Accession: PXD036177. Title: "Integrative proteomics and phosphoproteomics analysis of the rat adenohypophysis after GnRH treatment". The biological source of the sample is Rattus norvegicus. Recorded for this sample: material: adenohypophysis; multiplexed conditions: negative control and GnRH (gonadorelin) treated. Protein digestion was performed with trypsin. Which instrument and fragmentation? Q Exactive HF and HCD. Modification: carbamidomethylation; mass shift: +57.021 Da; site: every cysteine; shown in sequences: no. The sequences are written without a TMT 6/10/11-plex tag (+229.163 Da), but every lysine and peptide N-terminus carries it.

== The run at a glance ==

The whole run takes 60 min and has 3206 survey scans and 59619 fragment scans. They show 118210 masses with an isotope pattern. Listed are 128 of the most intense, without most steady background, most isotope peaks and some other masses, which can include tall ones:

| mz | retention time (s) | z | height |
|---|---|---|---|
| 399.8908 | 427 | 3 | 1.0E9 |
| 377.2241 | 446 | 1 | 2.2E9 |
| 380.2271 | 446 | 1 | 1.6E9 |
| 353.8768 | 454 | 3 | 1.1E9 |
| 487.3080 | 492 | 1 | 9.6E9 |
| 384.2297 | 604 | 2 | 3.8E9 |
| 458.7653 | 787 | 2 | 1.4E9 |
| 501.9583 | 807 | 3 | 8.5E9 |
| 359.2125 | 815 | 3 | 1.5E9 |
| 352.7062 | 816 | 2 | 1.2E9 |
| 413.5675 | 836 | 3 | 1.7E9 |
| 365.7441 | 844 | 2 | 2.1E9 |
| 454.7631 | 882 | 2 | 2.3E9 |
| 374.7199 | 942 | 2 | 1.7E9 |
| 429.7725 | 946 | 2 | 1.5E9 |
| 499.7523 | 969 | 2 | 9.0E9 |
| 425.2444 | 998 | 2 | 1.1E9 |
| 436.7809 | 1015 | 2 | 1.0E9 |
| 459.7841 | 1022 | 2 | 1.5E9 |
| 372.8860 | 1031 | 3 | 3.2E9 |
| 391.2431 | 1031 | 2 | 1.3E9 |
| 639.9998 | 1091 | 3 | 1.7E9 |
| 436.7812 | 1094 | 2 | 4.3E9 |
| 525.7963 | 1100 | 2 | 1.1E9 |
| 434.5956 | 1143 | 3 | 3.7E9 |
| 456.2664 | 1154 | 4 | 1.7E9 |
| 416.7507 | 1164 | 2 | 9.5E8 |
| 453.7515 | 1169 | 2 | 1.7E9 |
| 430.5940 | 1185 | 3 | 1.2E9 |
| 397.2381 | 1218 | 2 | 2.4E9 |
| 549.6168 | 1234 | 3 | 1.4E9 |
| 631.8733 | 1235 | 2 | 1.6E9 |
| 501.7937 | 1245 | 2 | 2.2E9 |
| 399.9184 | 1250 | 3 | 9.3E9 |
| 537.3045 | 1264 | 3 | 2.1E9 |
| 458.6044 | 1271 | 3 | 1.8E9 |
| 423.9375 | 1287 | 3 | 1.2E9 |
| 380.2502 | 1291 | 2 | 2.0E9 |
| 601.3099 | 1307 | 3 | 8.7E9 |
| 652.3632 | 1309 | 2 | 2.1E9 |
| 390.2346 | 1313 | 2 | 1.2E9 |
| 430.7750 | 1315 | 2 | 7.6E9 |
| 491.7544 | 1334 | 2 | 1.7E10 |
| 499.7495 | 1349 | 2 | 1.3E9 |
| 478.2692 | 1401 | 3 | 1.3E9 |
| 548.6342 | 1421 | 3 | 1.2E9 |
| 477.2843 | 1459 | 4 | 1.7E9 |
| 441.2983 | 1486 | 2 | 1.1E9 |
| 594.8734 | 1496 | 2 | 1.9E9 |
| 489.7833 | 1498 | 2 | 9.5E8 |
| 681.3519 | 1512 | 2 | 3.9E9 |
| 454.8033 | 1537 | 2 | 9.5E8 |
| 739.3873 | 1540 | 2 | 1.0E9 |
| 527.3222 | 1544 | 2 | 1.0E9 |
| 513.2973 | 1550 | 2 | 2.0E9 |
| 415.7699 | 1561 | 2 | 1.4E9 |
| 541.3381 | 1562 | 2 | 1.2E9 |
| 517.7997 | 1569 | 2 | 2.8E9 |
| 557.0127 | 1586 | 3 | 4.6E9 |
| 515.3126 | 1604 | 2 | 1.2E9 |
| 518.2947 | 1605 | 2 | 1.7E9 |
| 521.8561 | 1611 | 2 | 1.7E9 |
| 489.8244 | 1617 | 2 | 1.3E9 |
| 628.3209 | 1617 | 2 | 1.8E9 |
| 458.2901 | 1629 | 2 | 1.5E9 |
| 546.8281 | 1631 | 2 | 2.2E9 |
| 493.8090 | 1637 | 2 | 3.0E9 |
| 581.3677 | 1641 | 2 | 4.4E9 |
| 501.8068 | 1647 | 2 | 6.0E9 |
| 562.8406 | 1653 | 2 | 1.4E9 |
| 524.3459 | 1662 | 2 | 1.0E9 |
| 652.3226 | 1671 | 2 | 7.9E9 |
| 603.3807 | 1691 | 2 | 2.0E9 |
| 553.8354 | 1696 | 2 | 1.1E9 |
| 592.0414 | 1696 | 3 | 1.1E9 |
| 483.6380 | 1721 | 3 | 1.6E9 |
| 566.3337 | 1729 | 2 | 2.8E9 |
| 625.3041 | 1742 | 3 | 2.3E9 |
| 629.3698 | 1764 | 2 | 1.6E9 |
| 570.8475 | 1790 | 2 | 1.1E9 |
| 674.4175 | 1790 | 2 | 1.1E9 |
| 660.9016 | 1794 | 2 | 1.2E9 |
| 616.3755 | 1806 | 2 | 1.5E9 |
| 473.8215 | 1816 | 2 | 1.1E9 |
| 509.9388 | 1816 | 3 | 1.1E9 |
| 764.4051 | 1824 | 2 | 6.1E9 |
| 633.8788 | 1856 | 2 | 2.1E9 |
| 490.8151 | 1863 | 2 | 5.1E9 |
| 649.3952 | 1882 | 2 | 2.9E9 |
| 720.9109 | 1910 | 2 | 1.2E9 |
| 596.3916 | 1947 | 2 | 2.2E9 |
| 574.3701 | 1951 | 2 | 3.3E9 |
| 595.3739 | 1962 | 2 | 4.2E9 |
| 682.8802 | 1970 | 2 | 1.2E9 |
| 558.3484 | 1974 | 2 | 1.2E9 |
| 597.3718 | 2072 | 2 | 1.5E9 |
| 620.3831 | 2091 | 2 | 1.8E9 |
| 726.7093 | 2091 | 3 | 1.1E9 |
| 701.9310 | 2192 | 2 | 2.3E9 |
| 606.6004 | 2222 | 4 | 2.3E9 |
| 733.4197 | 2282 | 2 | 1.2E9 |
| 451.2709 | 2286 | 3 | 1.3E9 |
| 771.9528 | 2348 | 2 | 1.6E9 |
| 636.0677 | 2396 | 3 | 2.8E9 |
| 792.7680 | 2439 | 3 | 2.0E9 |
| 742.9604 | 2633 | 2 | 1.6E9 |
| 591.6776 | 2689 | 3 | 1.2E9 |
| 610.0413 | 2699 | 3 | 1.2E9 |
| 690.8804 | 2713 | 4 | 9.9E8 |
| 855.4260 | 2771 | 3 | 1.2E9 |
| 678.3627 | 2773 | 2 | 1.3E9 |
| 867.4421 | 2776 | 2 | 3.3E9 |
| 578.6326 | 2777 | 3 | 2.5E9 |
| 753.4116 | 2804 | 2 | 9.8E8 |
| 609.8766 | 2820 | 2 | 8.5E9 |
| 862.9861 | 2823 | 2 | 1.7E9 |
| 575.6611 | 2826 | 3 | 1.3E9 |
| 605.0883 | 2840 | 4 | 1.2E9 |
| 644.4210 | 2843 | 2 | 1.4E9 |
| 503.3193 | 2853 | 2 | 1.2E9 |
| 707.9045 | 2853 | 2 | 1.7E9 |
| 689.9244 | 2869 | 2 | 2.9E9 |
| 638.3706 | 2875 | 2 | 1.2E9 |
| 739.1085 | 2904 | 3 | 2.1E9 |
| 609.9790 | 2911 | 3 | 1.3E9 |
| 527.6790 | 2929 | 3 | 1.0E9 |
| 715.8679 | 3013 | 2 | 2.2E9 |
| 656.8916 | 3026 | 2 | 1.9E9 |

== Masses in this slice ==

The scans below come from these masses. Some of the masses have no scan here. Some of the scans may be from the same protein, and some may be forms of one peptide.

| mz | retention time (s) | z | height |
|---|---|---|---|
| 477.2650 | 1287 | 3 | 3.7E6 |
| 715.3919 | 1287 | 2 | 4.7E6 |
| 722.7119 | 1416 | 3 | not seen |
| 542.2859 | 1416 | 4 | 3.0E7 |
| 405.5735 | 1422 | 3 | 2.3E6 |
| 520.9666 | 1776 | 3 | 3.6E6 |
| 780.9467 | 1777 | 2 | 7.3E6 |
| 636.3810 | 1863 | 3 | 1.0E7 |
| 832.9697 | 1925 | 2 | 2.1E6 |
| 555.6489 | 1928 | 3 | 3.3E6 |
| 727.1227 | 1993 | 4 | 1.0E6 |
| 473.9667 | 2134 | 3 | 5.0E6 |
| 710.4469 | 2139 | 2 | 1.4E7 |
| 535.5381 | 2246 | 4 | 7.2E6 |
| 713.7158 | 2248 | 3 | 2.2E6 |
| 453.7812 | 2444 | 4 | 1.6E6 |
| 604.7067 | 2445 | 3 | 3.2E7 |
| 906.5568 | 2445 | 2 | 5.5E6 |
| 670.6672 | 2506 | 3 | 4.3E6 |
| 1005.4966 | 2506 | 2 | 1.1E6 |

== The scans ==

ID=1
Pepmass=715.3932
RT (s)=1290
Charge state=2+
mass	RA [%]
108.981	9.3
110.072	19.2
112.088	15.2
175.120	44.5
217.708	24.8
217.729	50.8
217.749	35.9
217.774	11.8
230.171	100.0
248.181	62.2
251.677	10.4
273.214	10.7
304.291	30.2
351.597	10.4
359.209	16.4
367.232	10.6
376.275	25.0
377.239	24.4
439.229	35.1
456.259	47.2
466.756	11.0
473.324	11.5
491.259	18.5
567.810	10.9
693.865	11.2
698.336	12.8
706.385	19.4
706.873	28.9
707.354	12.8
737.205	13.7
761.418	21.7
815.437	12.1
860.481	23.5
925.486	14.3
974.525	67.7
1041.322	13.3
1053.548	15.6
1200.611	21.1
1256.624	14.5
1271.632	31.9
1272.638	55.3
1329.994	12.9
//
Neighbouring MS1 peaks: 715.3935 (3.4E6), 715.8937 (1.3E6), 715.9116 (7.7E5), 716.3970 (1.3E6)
Marked peaks: 175.120 y1 | 359.209 y3 | 456.259 y4 | 925.486 y8 | 1053.548 y9 | 377.239 b1 | 761.418 b4 | 860.481 b5 | 974.525 b6 | 439.229 y4-17 | 706.385 precursor-18^2+ | 706.873 precursor-17^2+ | 112.088 Imm-R-17 | 230.171 tag ion
Possible identities:
1) FQQQVNPPSR [very strong, 99%]
Source protein: Protein TANC1 (Tanc1, Q6F6B3)

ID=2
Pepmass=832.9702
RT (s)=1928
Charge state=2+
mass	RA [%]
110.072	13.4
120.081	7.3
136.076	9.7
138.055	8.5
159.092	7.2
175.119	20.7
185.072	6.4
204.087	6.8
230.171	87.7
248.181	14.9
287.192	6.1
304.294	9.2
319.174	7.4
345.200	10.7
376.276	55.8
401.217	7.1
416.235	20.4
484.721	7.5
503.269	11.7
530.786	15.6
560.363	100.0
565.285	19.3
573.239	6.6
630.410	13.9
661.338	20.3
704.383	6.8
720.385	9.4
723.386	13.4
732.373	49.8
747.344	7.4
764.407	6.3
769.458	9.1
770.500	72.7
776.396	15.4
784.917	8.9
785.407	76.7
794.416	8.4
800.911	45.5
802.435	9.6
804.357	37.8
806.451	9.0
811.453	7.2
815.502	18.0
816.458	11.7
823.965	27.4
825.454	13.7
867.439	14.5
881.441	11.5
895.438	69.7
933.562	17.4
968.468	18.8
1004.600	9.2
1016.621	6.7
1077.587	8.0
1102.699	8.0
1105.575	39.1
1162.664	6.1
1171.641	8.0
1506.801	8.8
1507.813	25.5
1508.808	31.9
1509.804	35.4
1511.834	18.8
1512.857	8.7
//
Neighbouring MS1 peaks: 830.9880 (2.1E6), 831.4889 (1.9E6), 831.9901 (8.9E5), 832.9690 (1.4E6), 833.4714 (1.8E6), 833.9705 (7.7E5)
Marked peaks: 376.276 y1 | 560.363 y3 | 770.500 y5 | 933.562 y6 | 1004.600 y7 | 1162.664 y9 | 287.192 b1 | 416.235 b2 | 503.269 b3 | 661.338 b5 | 732.373 b6 | 895.438 b7 | 1105.575 b9 | 704.383 a6 | 867.439 a7 | 1077.587 a9 | 823.965 precursor-18^2+ | 136.076 Imm-Y | 230.171 tag ion
Possible identities:
1) GESGTAYPLPSK [very strong, 99%]
Source protein: Protein TANC1 (Tanc1, Q6F6B3)

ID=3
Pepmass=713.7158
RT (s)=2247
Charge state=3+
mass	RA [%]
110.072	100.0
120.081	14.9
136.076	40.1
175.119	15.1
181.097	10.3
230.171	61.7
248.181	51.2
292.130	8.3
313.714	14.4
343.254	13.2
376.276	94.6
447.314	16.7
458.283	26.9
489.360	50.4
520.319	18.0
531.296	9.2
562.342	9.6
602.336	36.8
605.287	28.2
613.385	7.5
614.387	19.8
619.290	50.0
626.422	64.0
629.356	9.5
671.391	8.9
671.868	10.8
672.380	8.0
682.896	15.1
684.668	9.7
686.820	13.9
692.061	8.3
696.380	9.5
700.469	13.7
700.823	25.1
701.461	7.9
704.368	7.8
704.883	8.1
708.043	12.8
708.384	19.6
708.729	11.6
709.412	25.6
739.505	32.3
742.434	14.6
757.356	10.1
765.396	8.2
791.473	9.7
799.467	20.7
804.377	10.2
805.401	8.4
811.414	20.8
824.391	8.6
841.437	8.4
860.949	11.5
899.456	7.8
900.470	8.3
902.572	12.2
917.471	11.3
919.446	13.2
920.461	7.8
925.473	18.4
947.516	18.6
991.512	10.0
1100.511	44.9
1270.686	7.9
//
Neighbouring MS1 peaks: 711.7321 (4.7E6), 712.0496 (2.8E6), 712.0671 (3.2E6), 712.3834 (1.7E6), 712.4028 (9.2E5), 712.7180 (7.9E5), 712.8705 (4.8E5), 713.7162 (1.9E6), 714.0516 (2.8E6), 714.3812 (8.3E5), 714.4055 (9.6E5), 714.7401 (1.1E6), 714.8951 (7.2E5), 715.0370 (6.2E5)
Marked peaks: 376.276 y1 | 489.360 y2 | 626.422 y3 | 313.714 y3^2+ | 739.505 y4 | 902.572 y5 | 520.319 y6^2+ | 841.437 y12^2+ | 343.254 b1 | 458.283 b2 | 708.384 b4 | 765.396 b5 | 1100.511 b8 | 619.290 b9^2+ | 700.823 b10^2+ | 757.356 b11^2+ | 708.043 precursor-17^3+ | 110.072 Imm-H | 136.076 Imm-Y | 230.171 tag ion
Possible identities:
1) IN(+0.98)SYGYGDHYIHIK [very strong, 99%]
Source protein: DnaJ homolog subfamily A member 3, mitochondrial (Dnaja3, A6K4R9)

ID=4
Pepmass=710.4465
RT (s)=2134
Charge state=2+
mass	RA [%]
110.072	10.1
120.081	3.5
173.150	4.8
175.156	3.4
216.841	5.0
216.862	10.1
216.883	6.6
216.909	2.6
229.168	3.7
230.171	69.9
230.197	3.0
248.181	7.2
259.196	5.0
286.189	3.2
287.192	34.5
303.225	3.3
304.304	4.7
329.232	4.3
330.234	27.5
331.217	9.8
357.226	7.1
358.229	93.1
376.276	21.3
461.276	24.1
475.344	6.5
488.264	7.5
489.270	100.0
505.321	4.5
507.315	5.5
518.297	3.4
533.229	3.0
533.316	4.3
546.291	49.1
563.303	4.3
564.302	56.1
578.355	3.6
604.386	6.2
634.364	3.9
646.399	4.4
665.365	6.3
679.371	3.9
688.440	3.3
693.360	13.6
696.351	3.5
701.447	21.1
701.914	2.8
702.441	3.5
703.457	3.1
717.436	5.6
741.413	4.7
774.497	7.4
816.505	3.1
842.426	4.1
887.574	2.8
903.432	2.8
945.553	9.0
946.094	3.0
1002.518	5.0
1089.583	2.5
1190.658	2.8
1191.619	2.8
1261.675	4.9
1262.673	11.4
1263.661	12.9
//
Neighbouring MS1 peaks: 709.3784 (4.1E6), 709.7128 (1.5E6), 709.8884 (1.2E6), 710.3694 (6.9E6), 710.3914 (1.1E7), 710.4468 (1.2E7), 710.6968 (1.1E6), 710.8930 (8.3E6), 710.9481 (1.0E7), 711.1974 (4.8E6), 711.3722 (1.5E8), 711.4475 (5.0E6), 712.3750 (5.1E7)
Marked peaks: 376.276 y1 | 475.344 y2 | 604.386 y3 | 703.457 y4 | 774.497 y5 | 887.574 y6 | 331.217 b1 | 533.316 b3 | 646.399 b4 | 717.436 b5 | 816.505 b6 | 945.553 b7 | 303.225 a1 | 505.321 a3 | 701.447 precursor-18^2+ | 230.171 tag ion
Possible identities:
1) TTTIAVEVK [strong, 90%]
Source protein: Vigilin (Hdlbp, Q9Z1A6)

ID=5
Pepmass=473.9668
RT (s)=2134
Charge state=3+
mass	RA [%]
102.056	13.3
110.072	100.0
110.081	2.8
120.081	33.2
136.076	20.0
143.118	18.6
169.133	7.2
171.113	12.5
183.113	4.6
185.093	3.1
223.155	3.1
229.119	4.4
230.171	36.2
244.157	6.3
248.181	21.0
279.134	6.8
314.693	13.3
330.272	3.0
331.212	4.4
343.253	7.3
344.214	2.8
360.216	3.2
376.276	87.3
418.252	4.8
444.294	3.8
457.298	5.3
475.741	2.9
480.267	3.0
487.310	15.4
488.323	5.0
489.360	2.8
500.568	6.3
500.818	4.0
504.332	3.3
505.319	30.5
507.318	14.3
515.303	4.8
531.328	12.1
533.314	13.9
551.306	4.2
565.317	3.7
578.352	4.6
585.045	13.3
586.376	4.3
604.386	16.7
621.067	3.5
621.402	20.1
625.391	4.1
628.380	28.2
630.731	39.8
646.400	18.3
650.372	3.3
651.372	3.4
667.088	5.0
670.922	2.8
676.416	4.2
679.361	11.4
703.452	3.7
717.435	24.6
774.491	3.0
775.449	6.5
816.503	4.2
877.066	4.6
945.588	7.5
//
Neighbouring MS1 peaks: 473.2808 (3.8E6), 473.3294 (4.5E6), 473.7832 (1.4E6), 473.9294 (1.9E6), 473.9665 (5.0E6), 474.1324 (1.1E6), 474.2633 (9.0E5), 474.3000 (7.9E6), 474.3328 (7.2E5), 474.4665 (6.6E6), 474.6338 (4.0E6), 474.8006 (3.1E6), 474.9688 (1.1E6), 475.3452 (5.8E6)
Same neutral mass as scan 4, in a different charge state and at about the same time. The peaks in common include scan 4's b3, b4, b5, b6, y1, y3, y4 and y5.
Marked peaks: 376.276 y1 | 604.386 y3 | 703.452 y4 | 774.491 y5 | 444.294 y6^2+ | 533.314 b3 | 646.400 b4 | 717.435 b5 | 816.503 b6 | 586.376 y3-18 | 515.303 b3-18 | 628.380 b4-18 | 505.319 a3 | 102.056 Imm-E | 230.171 tag ion
Possible identities:
1) TTTIAVEVK [strong, 95%]
Source protein: Vigilin (Hdlbp, Q9Z1A6)

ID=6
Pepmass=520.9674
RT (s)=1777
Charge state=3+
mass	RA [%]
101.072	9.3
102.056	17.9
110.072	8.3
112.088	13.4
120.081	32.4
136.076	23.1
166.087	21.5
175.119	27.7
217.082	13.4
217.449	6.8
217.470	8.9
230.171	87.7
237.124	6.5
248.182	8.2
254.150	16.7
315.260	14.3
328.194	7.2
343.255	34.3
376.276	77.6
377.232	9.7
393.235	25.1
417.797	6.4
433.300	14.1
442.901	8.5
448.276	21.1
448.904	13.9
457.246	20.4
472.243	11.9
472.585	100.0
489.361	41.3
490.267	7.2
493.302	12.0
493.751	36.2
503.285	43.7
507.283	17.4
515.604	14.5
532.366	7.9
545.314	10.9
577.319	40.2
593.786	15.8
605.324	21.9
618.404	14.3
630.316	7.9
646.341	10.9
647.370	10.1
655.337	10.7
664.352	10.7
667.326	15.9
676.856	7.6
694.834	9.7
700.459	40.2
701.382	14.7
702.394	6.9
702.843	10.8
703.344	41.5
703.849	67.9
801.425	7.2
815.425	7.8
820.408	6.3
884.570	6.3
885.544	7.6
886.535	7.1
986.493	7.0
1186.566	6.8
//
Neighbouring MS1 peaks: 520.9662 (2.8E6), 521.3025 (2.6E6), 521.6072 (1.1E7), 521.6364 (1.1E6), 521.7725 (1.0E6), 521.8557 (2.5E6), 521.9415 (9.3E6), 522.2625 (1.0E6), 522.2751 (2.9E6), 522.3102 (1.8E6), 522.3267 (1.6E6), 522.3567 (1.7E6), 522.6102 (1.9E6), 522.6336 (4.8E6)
Marked peaks: 376.276 y1 | 489.361 y2 | 618.404 y3 | 343.255 b1 | 503.285 b2 | 701.382 b4 | 815.425 b5 | 315.260 a1 | 101.072 Imm-Q | 102.056 Imm-E | 230.171 tag ion
Possible identities:
1) LCPTNQEIK [very strong, 99%]
Source protein: Protein TANC1 (Tanc1, Q6F6B3)

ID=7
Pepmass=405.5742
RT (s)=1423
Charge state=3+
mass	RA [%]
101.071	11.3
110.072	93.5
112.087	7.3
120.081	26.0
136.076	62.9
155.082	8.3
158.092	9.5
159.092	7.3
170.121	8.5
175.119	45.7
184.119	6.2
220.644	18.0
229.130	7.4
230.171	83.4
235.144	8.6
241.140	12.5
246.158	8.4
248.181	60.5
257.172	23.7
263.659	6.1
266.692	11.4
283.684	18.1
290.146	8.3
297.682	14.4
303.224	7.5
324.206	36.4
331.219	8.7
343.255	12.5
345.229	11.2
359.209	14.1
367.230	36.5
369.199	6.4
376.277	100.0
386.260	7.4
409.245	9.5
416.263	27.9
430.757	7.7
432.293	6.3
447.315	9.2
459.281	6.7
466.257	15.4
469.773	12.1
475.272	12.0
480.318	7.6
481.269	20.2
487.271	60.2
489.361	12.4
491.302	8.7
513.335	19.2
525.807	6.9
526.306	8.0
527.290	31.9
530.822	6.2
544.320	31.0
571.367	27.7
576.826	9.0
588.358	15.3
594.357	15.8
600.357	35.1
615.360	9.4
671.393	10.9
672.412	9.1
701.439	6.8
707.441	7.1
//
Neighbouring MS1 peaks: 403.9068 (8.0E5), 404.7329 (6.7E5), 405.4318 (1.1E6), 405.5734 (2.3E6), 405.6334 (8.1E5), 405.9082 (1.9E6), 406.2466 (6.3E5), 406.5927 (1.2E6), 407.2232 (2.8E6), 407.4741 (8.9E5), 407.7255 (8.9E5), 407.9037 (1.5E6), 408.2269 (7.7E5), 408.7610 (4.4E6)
Marked peaks: 175.119 y1 | 246.158 y2 | 345.229 y3 | 416.263 y4 | 544.320 y5 | 615.360 y6 | 359.209 b1 | 487.271 b2 | 600.357 b3 | 671.393 b4 | 158.092 y1-17 | 229.130 y2-17 | 527.290 y5-17 | 331.219 a1 | 459.281 a2 | 101.071 Imm-Q | 112.087 Imm-R-17 | 230.171 tag ion
Possible identities:
1) EQLAQAVAR [very strong, 99%]
Source protein: Vigilin (Hdlbp, Q9Z1A6)

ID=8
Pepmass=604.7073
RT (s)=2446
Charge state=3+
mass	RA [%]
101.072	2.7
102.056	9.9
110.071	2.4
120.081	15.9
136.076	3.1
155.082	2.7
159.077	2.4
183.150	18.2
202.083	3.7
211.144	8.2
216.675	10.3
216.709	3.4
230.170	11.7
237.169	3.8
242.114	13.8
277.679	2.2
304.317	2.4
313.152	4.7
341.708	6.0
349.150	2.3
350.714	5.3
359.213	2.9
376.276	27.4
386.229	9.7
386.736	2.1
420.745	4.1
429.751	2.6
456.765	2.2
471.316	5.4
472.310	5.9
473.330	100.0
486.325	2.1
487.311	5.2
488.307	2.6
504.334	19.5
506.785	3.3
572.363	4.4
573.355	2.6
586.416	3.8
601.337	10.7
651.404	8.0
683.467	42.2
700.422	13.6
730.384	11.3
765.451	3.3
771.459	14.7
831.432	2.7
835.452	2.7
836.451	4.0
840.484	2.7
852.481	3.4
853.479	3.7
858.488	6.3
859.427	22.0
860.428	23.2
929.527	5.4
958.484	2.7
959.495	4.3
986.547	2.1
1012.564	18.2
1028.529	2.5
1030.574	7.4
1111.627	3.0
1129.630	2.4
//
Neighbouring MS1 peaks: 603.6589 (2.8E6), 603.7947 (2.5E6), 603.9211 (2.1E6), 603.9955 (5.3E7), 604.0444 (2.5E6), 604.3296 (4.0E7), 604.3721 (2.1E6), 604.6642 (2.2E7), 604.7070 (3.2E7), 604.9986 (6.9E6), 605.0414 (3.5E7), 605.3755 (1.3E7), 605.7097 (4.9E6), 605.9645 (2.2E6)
Marked peaks: 376.276 y1 | 473.330 y2 | 237.169 y2^2+ | 586.416 y3 | 683.467 y4 | 471.316 b2 | 572.363 b3 | 700.422 b4 | 771.459 b5 | 858.488 b6 | 929.527 b7 | 1030.574 b8 | 840.484 b6-18 | 1012.564 b8-18 | 1111.627 b9-18 | 159.077 int(AS) | 183.150 int(PI-28) | 211.144 int(PI) | 101.072 Imm-Q | 230.170 tag ion
Possible identities:
1) LQTQASATVPIPK [very strong, 99%]
Source protein: Vigilin (Hdlbp, Q9Z1A6)

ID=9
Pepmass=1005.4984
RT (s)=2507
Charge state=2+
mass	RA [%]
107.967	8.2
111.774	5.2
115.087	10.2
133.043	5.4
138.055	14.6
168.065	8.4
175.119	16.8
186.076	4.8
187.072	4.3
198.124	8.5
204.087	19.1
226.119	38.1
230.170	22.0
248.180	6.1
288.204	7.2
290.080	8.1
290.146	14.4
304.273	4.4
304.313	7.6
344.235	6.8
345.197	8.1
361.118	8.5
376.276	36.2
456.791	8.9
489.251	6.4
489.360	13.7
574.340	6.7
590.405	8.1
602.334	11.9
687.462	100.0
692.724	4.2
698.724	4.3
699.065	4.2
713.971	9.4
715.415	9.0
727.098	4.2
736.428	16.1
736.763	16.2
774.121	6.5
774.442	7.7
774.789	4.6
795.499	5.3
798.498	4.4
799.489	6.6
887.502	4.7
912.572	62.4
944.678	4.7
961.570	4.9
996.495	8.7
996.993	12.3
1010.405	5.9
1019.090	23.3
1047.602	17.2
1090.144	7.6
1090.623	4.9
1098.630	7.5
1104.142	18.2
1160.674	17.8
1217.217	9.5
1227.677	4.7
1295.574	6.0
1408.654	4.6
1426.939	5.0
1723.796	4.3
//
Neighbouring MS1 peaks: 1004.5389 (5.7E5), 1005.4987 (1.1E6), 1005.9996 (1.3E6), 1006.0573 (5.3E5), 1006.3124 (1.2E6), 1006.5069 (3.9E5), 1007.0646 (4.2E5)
Marked peaks: 175.119 y1 | 290.146 y2 | 1010.405 y9 | 1295.574 y12 | 1408.654 y13 | 345.197 b1 | 489.251 b3 | 602.334 b4 | 715.415 b5 | 887.502 b7 | 574.340 a4 | 996.495 precursor-18^2+ | 996.993 precursor-17^2+ | 230.170 tag ion
Possible identities:
1) DSGIIATITSSSENDDR [strong, 90%]
Source protein: Protein TANC1 (Tanc1, Q6F6B3)

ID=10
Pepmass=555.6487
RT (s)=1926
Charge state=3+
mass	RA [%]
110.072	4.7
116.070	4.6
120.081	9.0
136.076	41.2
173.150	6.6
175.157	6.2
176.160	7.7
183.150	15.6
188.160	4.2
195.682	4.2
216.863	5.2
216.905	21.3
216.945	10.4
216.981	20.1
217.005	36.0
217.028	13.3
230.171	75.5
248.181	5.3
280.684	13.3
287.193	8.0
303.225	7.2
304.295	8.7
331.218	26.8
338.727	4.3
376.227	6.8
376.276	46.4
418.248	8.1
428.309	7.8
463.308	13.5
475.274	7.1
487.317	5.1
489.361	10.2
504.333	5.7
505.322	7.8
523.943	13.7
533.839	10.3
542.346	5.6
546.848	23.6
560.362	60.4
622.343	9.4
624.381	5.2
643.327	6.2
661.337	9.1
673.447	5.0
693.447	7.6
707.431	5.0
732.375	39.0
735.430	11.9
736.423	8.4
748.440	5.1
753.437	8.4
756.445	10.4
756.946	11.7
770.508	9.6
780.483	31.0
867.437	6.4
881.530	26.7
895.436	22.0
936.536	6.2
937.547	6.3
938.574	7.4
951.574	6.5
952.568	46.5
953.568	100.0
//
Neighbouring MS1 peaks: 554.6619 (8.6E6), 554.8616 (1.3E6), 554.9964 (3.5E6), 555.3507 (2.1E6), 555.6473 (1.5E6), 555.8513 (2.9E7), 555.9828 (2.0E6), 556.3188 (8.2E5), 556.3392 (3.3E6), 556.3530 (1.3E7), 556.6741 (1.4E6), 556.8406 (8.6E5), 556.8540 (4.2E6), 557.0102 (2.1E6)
Same neutral mass as scan 2, in a different charge state and at about the same time. Shared peaks include scan 2's b1, b5, b6, b7, y1, y3 and y5.
Marked peaks: 376.276 y1 | 463.308 y2 | 560.362 y3 | 280.684 y3^2+ | 673.447 y4 | 770.508 y5 | 287.193 b1 | 661.337 b5 | 732.375 b6 | 895.436 b7 | 542.346 y3-18 | 643.327 b5-18 | 475.274 a3 | 136.076 Imm-Y | 230.171 tag ion
Possible identities:
1) GESGTAYPLPSK [very strong, 99%]
Source protein: Protein TANC1 (Tanc1, Q6F6B3)

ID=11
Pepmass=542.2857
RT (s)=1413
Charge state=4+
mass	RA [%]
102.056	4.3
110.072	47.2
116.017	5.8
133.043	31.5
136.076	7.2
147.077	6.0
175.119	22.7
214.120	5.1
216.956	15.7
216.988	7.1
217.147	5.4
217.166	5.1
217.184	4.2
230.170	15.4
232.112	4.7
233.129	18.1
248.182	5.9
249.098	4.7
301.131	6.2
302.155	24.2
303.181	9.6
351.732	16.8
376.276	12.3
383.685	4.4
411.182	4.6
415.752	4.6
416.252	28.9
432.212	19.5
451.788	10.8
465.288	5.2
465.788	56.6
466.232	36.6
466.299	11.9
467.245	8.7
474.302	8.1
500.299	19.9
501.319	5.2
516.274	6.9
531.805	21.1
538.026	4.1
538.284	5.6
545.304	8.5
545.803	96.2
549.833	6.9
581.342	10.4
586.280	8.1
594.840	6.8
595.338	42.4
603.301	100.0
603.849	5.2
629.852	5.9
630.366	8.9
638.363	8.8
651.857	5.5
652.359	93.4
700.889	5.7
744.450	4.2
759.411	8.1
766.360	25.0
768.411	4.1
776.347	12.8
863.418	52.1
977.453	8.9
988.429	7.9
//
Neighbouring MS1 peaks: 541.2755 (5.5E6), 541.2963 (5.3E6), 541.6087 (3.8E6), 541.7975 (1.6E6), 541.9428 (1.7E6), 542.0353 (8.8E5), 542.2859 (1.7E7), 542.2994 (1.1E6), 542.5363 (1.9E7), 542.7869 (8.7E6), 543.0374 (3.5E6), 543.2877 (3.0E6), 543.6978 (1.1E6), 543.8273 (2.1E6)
Marked peaks: 175.119 y1 | 303.181 y2 | 603.301 y4 | 302.155 y4^2+ | 766.360 y5 | 383.685 y5^2+ | 863.418 y6 | 432.212 y6^2+ | 977.453 y7 | 351.732 b2^2+ | 416.252 b3^2+ | 465.788 b4^2+ | 545.803 b5^2+ | 595.338 b6^2+ | 652.359 b7^2+ | 700.889 b8^2+ | 586.280 y4-17 | 538.026 precursor-17^4+ | 214.120 int(VN) | 301.131 int(YH) | 102.056 Imm-E | 110.072 Imm-H | 133.043 Imm-C(cam) | 136.076 Imm-Y | 230.170 tag ion
Possible identities:
1) KDEVCVNPYHYQR [very strong, 99%]
Source protein: Mothers against decapentaplegic homolog 3 (Smad3, P84025) (or a close relative)

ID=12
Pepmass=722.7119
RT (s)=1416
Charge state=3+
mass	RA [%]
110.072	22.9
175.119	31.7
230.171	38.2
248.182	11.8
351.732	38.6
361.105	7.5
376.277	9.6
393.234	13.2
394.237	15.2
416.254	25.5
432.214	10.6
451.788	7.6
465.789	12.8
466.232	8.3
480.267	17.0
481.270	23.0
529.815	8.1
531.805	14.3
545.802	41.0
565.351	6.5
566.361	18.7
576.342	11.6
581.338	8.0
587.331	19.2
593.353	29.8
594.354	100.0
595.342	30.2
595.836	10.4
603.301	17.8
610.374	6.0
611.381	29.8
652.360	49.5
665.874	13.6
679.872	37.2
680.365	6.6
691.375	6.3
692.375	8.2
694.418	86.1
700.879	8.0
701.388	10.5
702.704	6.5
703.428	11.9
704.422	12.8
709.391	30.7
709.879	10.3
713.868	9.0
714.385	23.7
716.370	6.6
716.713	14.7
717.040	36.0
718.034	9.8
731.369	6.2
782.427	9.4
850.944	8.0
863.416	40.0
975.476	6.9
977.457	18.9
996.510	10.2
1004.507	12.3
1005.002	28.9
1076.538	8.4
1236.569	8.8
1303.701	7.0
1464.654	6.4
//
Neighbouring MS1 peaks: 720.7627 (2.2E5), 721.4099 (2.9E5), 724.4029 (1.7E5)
The same neutral mass as scan 11, in a different charge state and at about the same time. Recurring here: that scan's b6^2+, b7^2+, b8^2+, y1, y4, y6, y6^2+ and y7.
Marked peaks: 175.119 y1 | 466.232 y3 | 603.301 y4 | 863.416 y6 | 432.214 y6^2+ | 977.457 y7 | 1076.538 y8 | 1236.569 y9 | 1464.654 y11 | 351.732 b2^2+ | 416.254 b3^2+ | 465.789 b4^2+ | 545.802 b5^2+ | 595.342 b6^2+ | 1303.701 b7 | 652.360 b7^2+ | 700.879 b8^2+ | 782.427 b9^2+ | 850.944 b10^2+ | 996.510 b12^2+ | 692.375 b8-17^2+ | 716.713 precursor-18^3+ | 717.040 precursor-17^3+ | 110.072 Imm-H | 230.171 tag ion
Possible identities:
1) KDEVCVNPYHYQR [very strong, 99%]
Source protein: Mothers against decapentaplegic homolog 3 (Smad3, P84025) (or a close relative)

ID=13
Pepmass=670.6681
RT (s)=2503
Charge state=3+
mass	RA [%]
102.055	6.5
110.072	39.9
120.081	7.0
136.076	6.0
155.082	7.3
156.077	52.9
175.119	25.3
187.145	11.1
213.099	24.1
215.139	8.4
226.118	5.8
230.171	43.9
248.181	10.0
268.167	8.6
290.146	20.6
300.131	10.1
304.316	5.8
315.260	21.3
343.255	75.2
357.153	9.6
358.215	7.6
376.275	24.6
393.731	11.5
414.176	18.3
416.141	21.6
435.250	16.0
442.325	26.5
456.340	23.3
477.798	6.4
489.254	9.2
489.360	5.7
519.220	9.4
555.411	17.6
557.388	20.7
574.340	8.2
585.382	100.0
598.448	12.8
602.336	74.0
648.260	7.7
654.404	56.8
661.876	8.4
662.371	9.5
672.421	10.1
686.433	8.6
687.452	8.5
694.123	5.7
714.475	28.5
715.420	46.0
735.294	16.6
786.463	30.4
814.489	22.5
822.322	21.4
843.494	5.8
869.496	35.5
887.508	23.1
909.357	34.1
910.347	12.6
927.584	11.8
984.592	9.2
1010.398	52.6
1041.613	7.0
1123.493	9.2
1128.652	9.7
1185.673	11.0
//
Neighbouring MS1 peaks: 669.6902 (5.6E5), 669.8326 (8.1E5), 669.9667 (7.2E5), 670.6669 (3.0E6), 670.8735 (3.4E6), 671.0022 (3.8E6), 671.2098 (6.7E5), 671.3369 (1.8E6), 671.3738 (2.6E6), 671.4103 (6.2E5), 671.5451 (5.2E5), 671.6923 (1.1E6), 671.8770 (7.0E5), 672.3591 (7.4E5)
The same neutral mass as scan 9, in a different charge state and at about the same time. The peaks in common include that scan's b3, b4, b5, b7, y1, y2 and y9.
Marked peaks: 175.119 y1 | 290.146 y2 | 519.220 y4 | 648.260 y5 | 735.294 y6 | 822.322 y7 | 909.357 y8 | 1010.398 y9 | 1123.493 y10 | 489.254 b3 | 602.336 b4 | 715.420 b5 | 786.463 b6 | 887.508 b7 | 869.496 b7-18 | 574.340 a4 | 102.055 Imm-E | 230.171 tag ion
Possible identities:
1) DSGIIATITSSSENDDR [very strong, 99%]
Source protein: Protein TANC1 (Tanc1, Q6F6B3)

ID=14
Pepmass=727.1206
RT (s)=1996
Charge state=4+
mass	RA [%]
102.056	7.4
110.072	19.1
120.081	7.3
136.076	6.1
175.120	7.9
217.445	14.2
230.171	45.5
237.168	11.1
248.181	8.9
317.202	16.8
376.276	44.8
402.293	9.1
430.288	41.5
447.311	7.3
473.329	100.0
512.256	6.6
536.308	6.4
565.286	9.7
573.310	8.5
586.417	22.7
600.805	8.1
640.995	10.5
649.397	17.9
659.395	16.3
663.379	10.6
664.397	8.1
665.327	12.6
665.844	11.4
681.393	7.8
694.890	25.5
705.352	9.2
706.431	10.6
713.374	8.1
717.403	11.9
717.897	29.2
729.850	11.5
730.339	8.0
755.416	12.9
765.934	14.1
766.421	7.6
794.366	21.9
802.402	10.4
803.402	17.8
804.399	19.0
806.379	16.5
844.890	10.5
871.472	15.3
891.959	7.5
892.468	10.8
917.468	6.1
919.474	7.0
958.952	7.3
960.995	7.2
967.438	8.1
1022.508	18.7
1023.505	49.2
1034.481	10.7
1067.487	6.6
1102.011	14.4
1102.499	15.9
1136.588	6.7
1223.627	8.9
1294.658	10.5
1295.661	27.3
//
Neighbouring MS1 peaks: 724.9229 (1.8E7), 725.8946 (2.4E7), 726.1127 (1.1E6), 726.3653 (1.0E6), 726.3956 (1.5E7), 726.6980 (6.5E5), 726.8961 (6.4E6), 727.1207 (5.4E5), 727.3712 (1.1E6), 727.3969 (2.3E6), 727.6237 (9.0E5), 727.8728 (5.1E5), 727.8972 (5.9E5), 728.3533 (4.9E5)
Marked peaks: 376.276 y1 | 473.329 y2 | 237.168 y2^2+ | 586.417 y3 | 565.286 b8^2+ | 600.805 b9^2+ | 665.327 b10^2+ | 729.850 b11^2+ | 794.366 b12^2+ | 844.890 b13^2+ | 967.438 b16^2+ | 1067.487 b18^2+ | 1102.011 b19-18^2+ | 1102.499 b19-17^2+ | 102.056 Imm-E | 230.171 tag ion
Possible identities:
1) RADNCSPVAEEETTGSAESVLPK [very strong, 99%]
Source protein: a variant or close relative of Protein TANC1 (Tanc1, Q6F6B3)

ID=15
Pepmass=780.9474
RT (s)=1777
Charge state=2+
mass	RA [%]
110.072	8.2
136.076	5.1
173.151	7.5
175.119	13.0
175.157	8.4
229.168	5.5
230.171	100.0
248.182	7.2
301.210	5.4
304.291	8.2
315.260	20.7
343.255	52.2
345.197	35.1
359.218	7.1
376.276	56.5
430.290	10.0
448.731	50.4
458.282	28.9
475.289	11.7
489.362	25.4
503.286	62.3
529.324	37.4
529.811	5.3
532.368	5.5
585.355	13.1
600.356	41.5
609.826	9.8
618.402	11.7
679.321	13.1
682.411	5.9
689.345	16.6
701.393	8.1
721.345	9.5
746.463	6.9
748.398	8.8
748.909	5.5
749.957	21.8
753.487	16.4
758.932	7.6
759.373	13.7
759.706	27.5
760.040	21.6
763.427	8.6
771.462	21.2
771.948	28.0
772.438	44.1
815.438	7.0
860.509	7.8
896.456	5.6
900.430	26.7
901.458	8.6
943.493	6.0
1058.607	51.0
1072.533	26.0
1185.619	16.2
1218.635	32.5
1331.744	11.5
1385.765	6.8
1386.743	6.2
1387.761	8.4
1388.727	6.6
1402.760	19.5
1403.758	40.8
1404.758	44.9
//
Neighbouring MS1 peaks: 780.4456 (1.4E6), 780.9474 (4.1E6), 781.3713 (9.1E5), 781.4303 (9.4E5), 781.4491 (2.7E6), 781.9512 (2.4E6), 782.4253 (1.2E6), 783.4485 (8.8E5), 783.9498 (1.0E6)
Same neutral mass as scan 6, in a different charge state and at about the same time. Recurring here: scan 6's b1, b2, b4, b5, y1, y2 and y3.
Marked peaks: 376.276 y1 | 489.362 y2 | 618.402 y3 | 746.463 y4 | 860.509 y5 | 1058.607 y7 | 529.811 y7^2+ | 1218.635 y8 | 609.826 y8^2+ | 343.255 b1 | 503.286 b2 | 701.393 b4 | 815.438 b5 | 943.493 b6 | 1072.533 b7 | 1185.619 b8 | 315.260 a1 | 475.289 a2 | 771.948 precursor-18^2+ | 772.438 precursor-17^2+ | 230.171 tag ion
Possible identities:
1) LCPTNQEIK [very strong, 99%]
Source protein: Protein TANC1 (Tanc1, Q6F6B3)

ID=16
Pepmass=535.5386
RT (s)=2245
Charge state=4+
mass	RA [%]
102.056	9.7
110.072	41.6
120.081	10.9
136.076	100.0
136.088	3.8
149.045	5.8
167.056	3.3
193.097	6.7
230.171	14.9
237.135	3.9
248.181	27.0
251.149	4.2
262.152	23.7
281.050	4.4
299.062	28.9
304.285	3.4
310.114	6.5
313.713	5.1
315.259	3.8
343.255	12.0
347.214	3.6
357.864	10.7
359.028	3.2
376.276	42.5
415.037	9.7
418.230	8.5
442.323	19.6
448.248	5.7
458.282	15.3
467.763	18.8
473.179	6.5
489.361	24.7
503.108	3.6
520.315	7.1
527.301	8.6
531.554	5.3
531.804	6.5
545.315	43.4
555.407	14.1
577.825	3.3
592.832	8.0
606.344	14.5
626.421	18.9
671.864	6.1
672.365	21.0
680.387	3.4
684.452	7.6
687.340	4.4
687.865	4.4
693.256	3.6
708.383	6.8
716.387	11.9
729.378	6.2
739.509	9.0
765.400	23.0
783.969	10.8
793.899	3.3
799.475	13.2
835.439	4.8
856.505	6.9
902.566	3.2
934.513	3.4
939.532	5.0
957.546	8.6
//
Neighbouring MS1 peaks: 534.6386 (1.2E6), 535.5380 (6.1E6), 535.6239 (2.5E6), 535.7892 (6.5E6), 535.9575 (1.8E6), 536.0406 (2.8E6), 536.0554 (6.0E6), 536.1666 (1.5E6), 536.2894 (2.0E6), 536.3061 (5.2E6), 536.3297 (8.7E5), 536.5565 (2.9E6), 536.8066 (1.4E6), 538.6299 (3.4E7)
Same neutral mass as scan 3, in a different charge state and at about the same time. Recurring here: that scan's b5, y1, y2, y3, y3^2+, y4, y5 and y6^2+.
Marked peaks: 376.276 y1 | 489.361 y2 | 626.421 y3 | 313.713 y3^2+ | 739.509 y4 | 902.566 y5 | 520.315 y6^2+ | 347.214 y6^3+ | 577.825 y7^2+ | 606.344 y8^2+ | 687.865 y9^2+ | 716.387 y10^2+ | 343.255 b1 | 458.282 b2 | 545.315 b3 | 708.383 b4 | 765.400 b5 | 527.301 b3-18 | 315.259 a1 | 680.387 a4 | 251.149 int(IH) | 310.114 int(GDH) | 473.179 int(YGDH) | 110.072 Imm-H | 136.076 Imm-Y | 230.171 tag ion
Possible identities:
1) IN(+0.98)SYGYGDHYIHIK [very strong, 99%]
Source protein: DnaJ homolog subfamily A member 3, mitochondrial (Dnaja3, A6K4R9)

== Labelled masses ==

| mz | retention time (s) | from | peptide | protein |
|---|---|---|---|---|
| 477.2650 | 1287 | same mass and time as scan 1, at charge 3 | FQQQVNPPSR | Tanc1 |
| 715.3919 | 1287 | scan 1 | FQQQVNPPSR | Tanc1 |
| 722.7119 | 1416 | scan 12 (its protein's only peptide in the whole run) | KDEVCVNPYHYQR | Smad3 (or a close relative) (rests on one peptide) |
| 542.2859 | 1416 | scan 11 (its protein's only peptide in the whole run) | KDEVCVNPYHYQR | Smad3 (or a close relative) (rests on one peptide) |
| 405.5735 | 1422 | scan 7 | EQLAQAVAR | Hdlbp |
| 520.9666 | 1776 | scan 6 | LCPTNQEIK | Tanc1 |
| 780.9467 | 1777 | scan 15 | LCPTNQEIK | Tanc1 |
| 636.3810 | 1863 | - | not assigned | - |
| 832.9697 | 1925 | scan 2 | GESGTAYPLPSK | Tanc1 |
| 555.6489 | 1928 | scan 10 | GESGTAYPLPSK | Tanc1 |
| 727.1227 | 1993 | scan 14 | RADNCSPVAEEETTGSAESVLPK | a variant or close relative of Tanc1 |
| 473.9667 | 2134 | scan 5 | TTTIAVEVK | Hdlbp |
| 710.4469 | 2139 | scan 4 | TTTIAVEVK | Hdlbp |
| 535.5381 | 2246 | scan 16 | IN(+0.98)SYGYGDHYIHIK | Dnaja3 |
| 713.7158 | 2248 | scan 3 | IN(+0.98)SYGYGDHYIHIK | Dnaja3 |
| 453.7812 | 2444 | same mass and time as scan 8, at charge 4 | LQTQASATVPIPK | Hdlbp |
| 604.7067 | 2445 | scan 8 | LQTQASATVPIPK | Hdlbp |
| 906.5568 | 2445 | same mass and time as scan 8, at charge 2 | LQTQASATVPIPK | Hdlbp |
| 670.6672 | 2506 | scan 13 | DSGIIATITSSSENDDR | Tanc1 |
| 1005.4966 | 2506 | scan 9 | DSGIIATITSSSENDDR | Tanc1 |

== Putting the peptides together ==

- Scans 1, 2, 6, 9, 10, 13, 14 and 15: 5 peptides of Protein TANC1 (Tanc1, Q6F6B3) or of its close relatives.
- Scans 4, 5, 7 and 8: 3 peptides of Vigilin (Hdlbp, Q9Z1A6). These scans cover residues 147-159, 275-283 and 295-303 of its 1268 residues.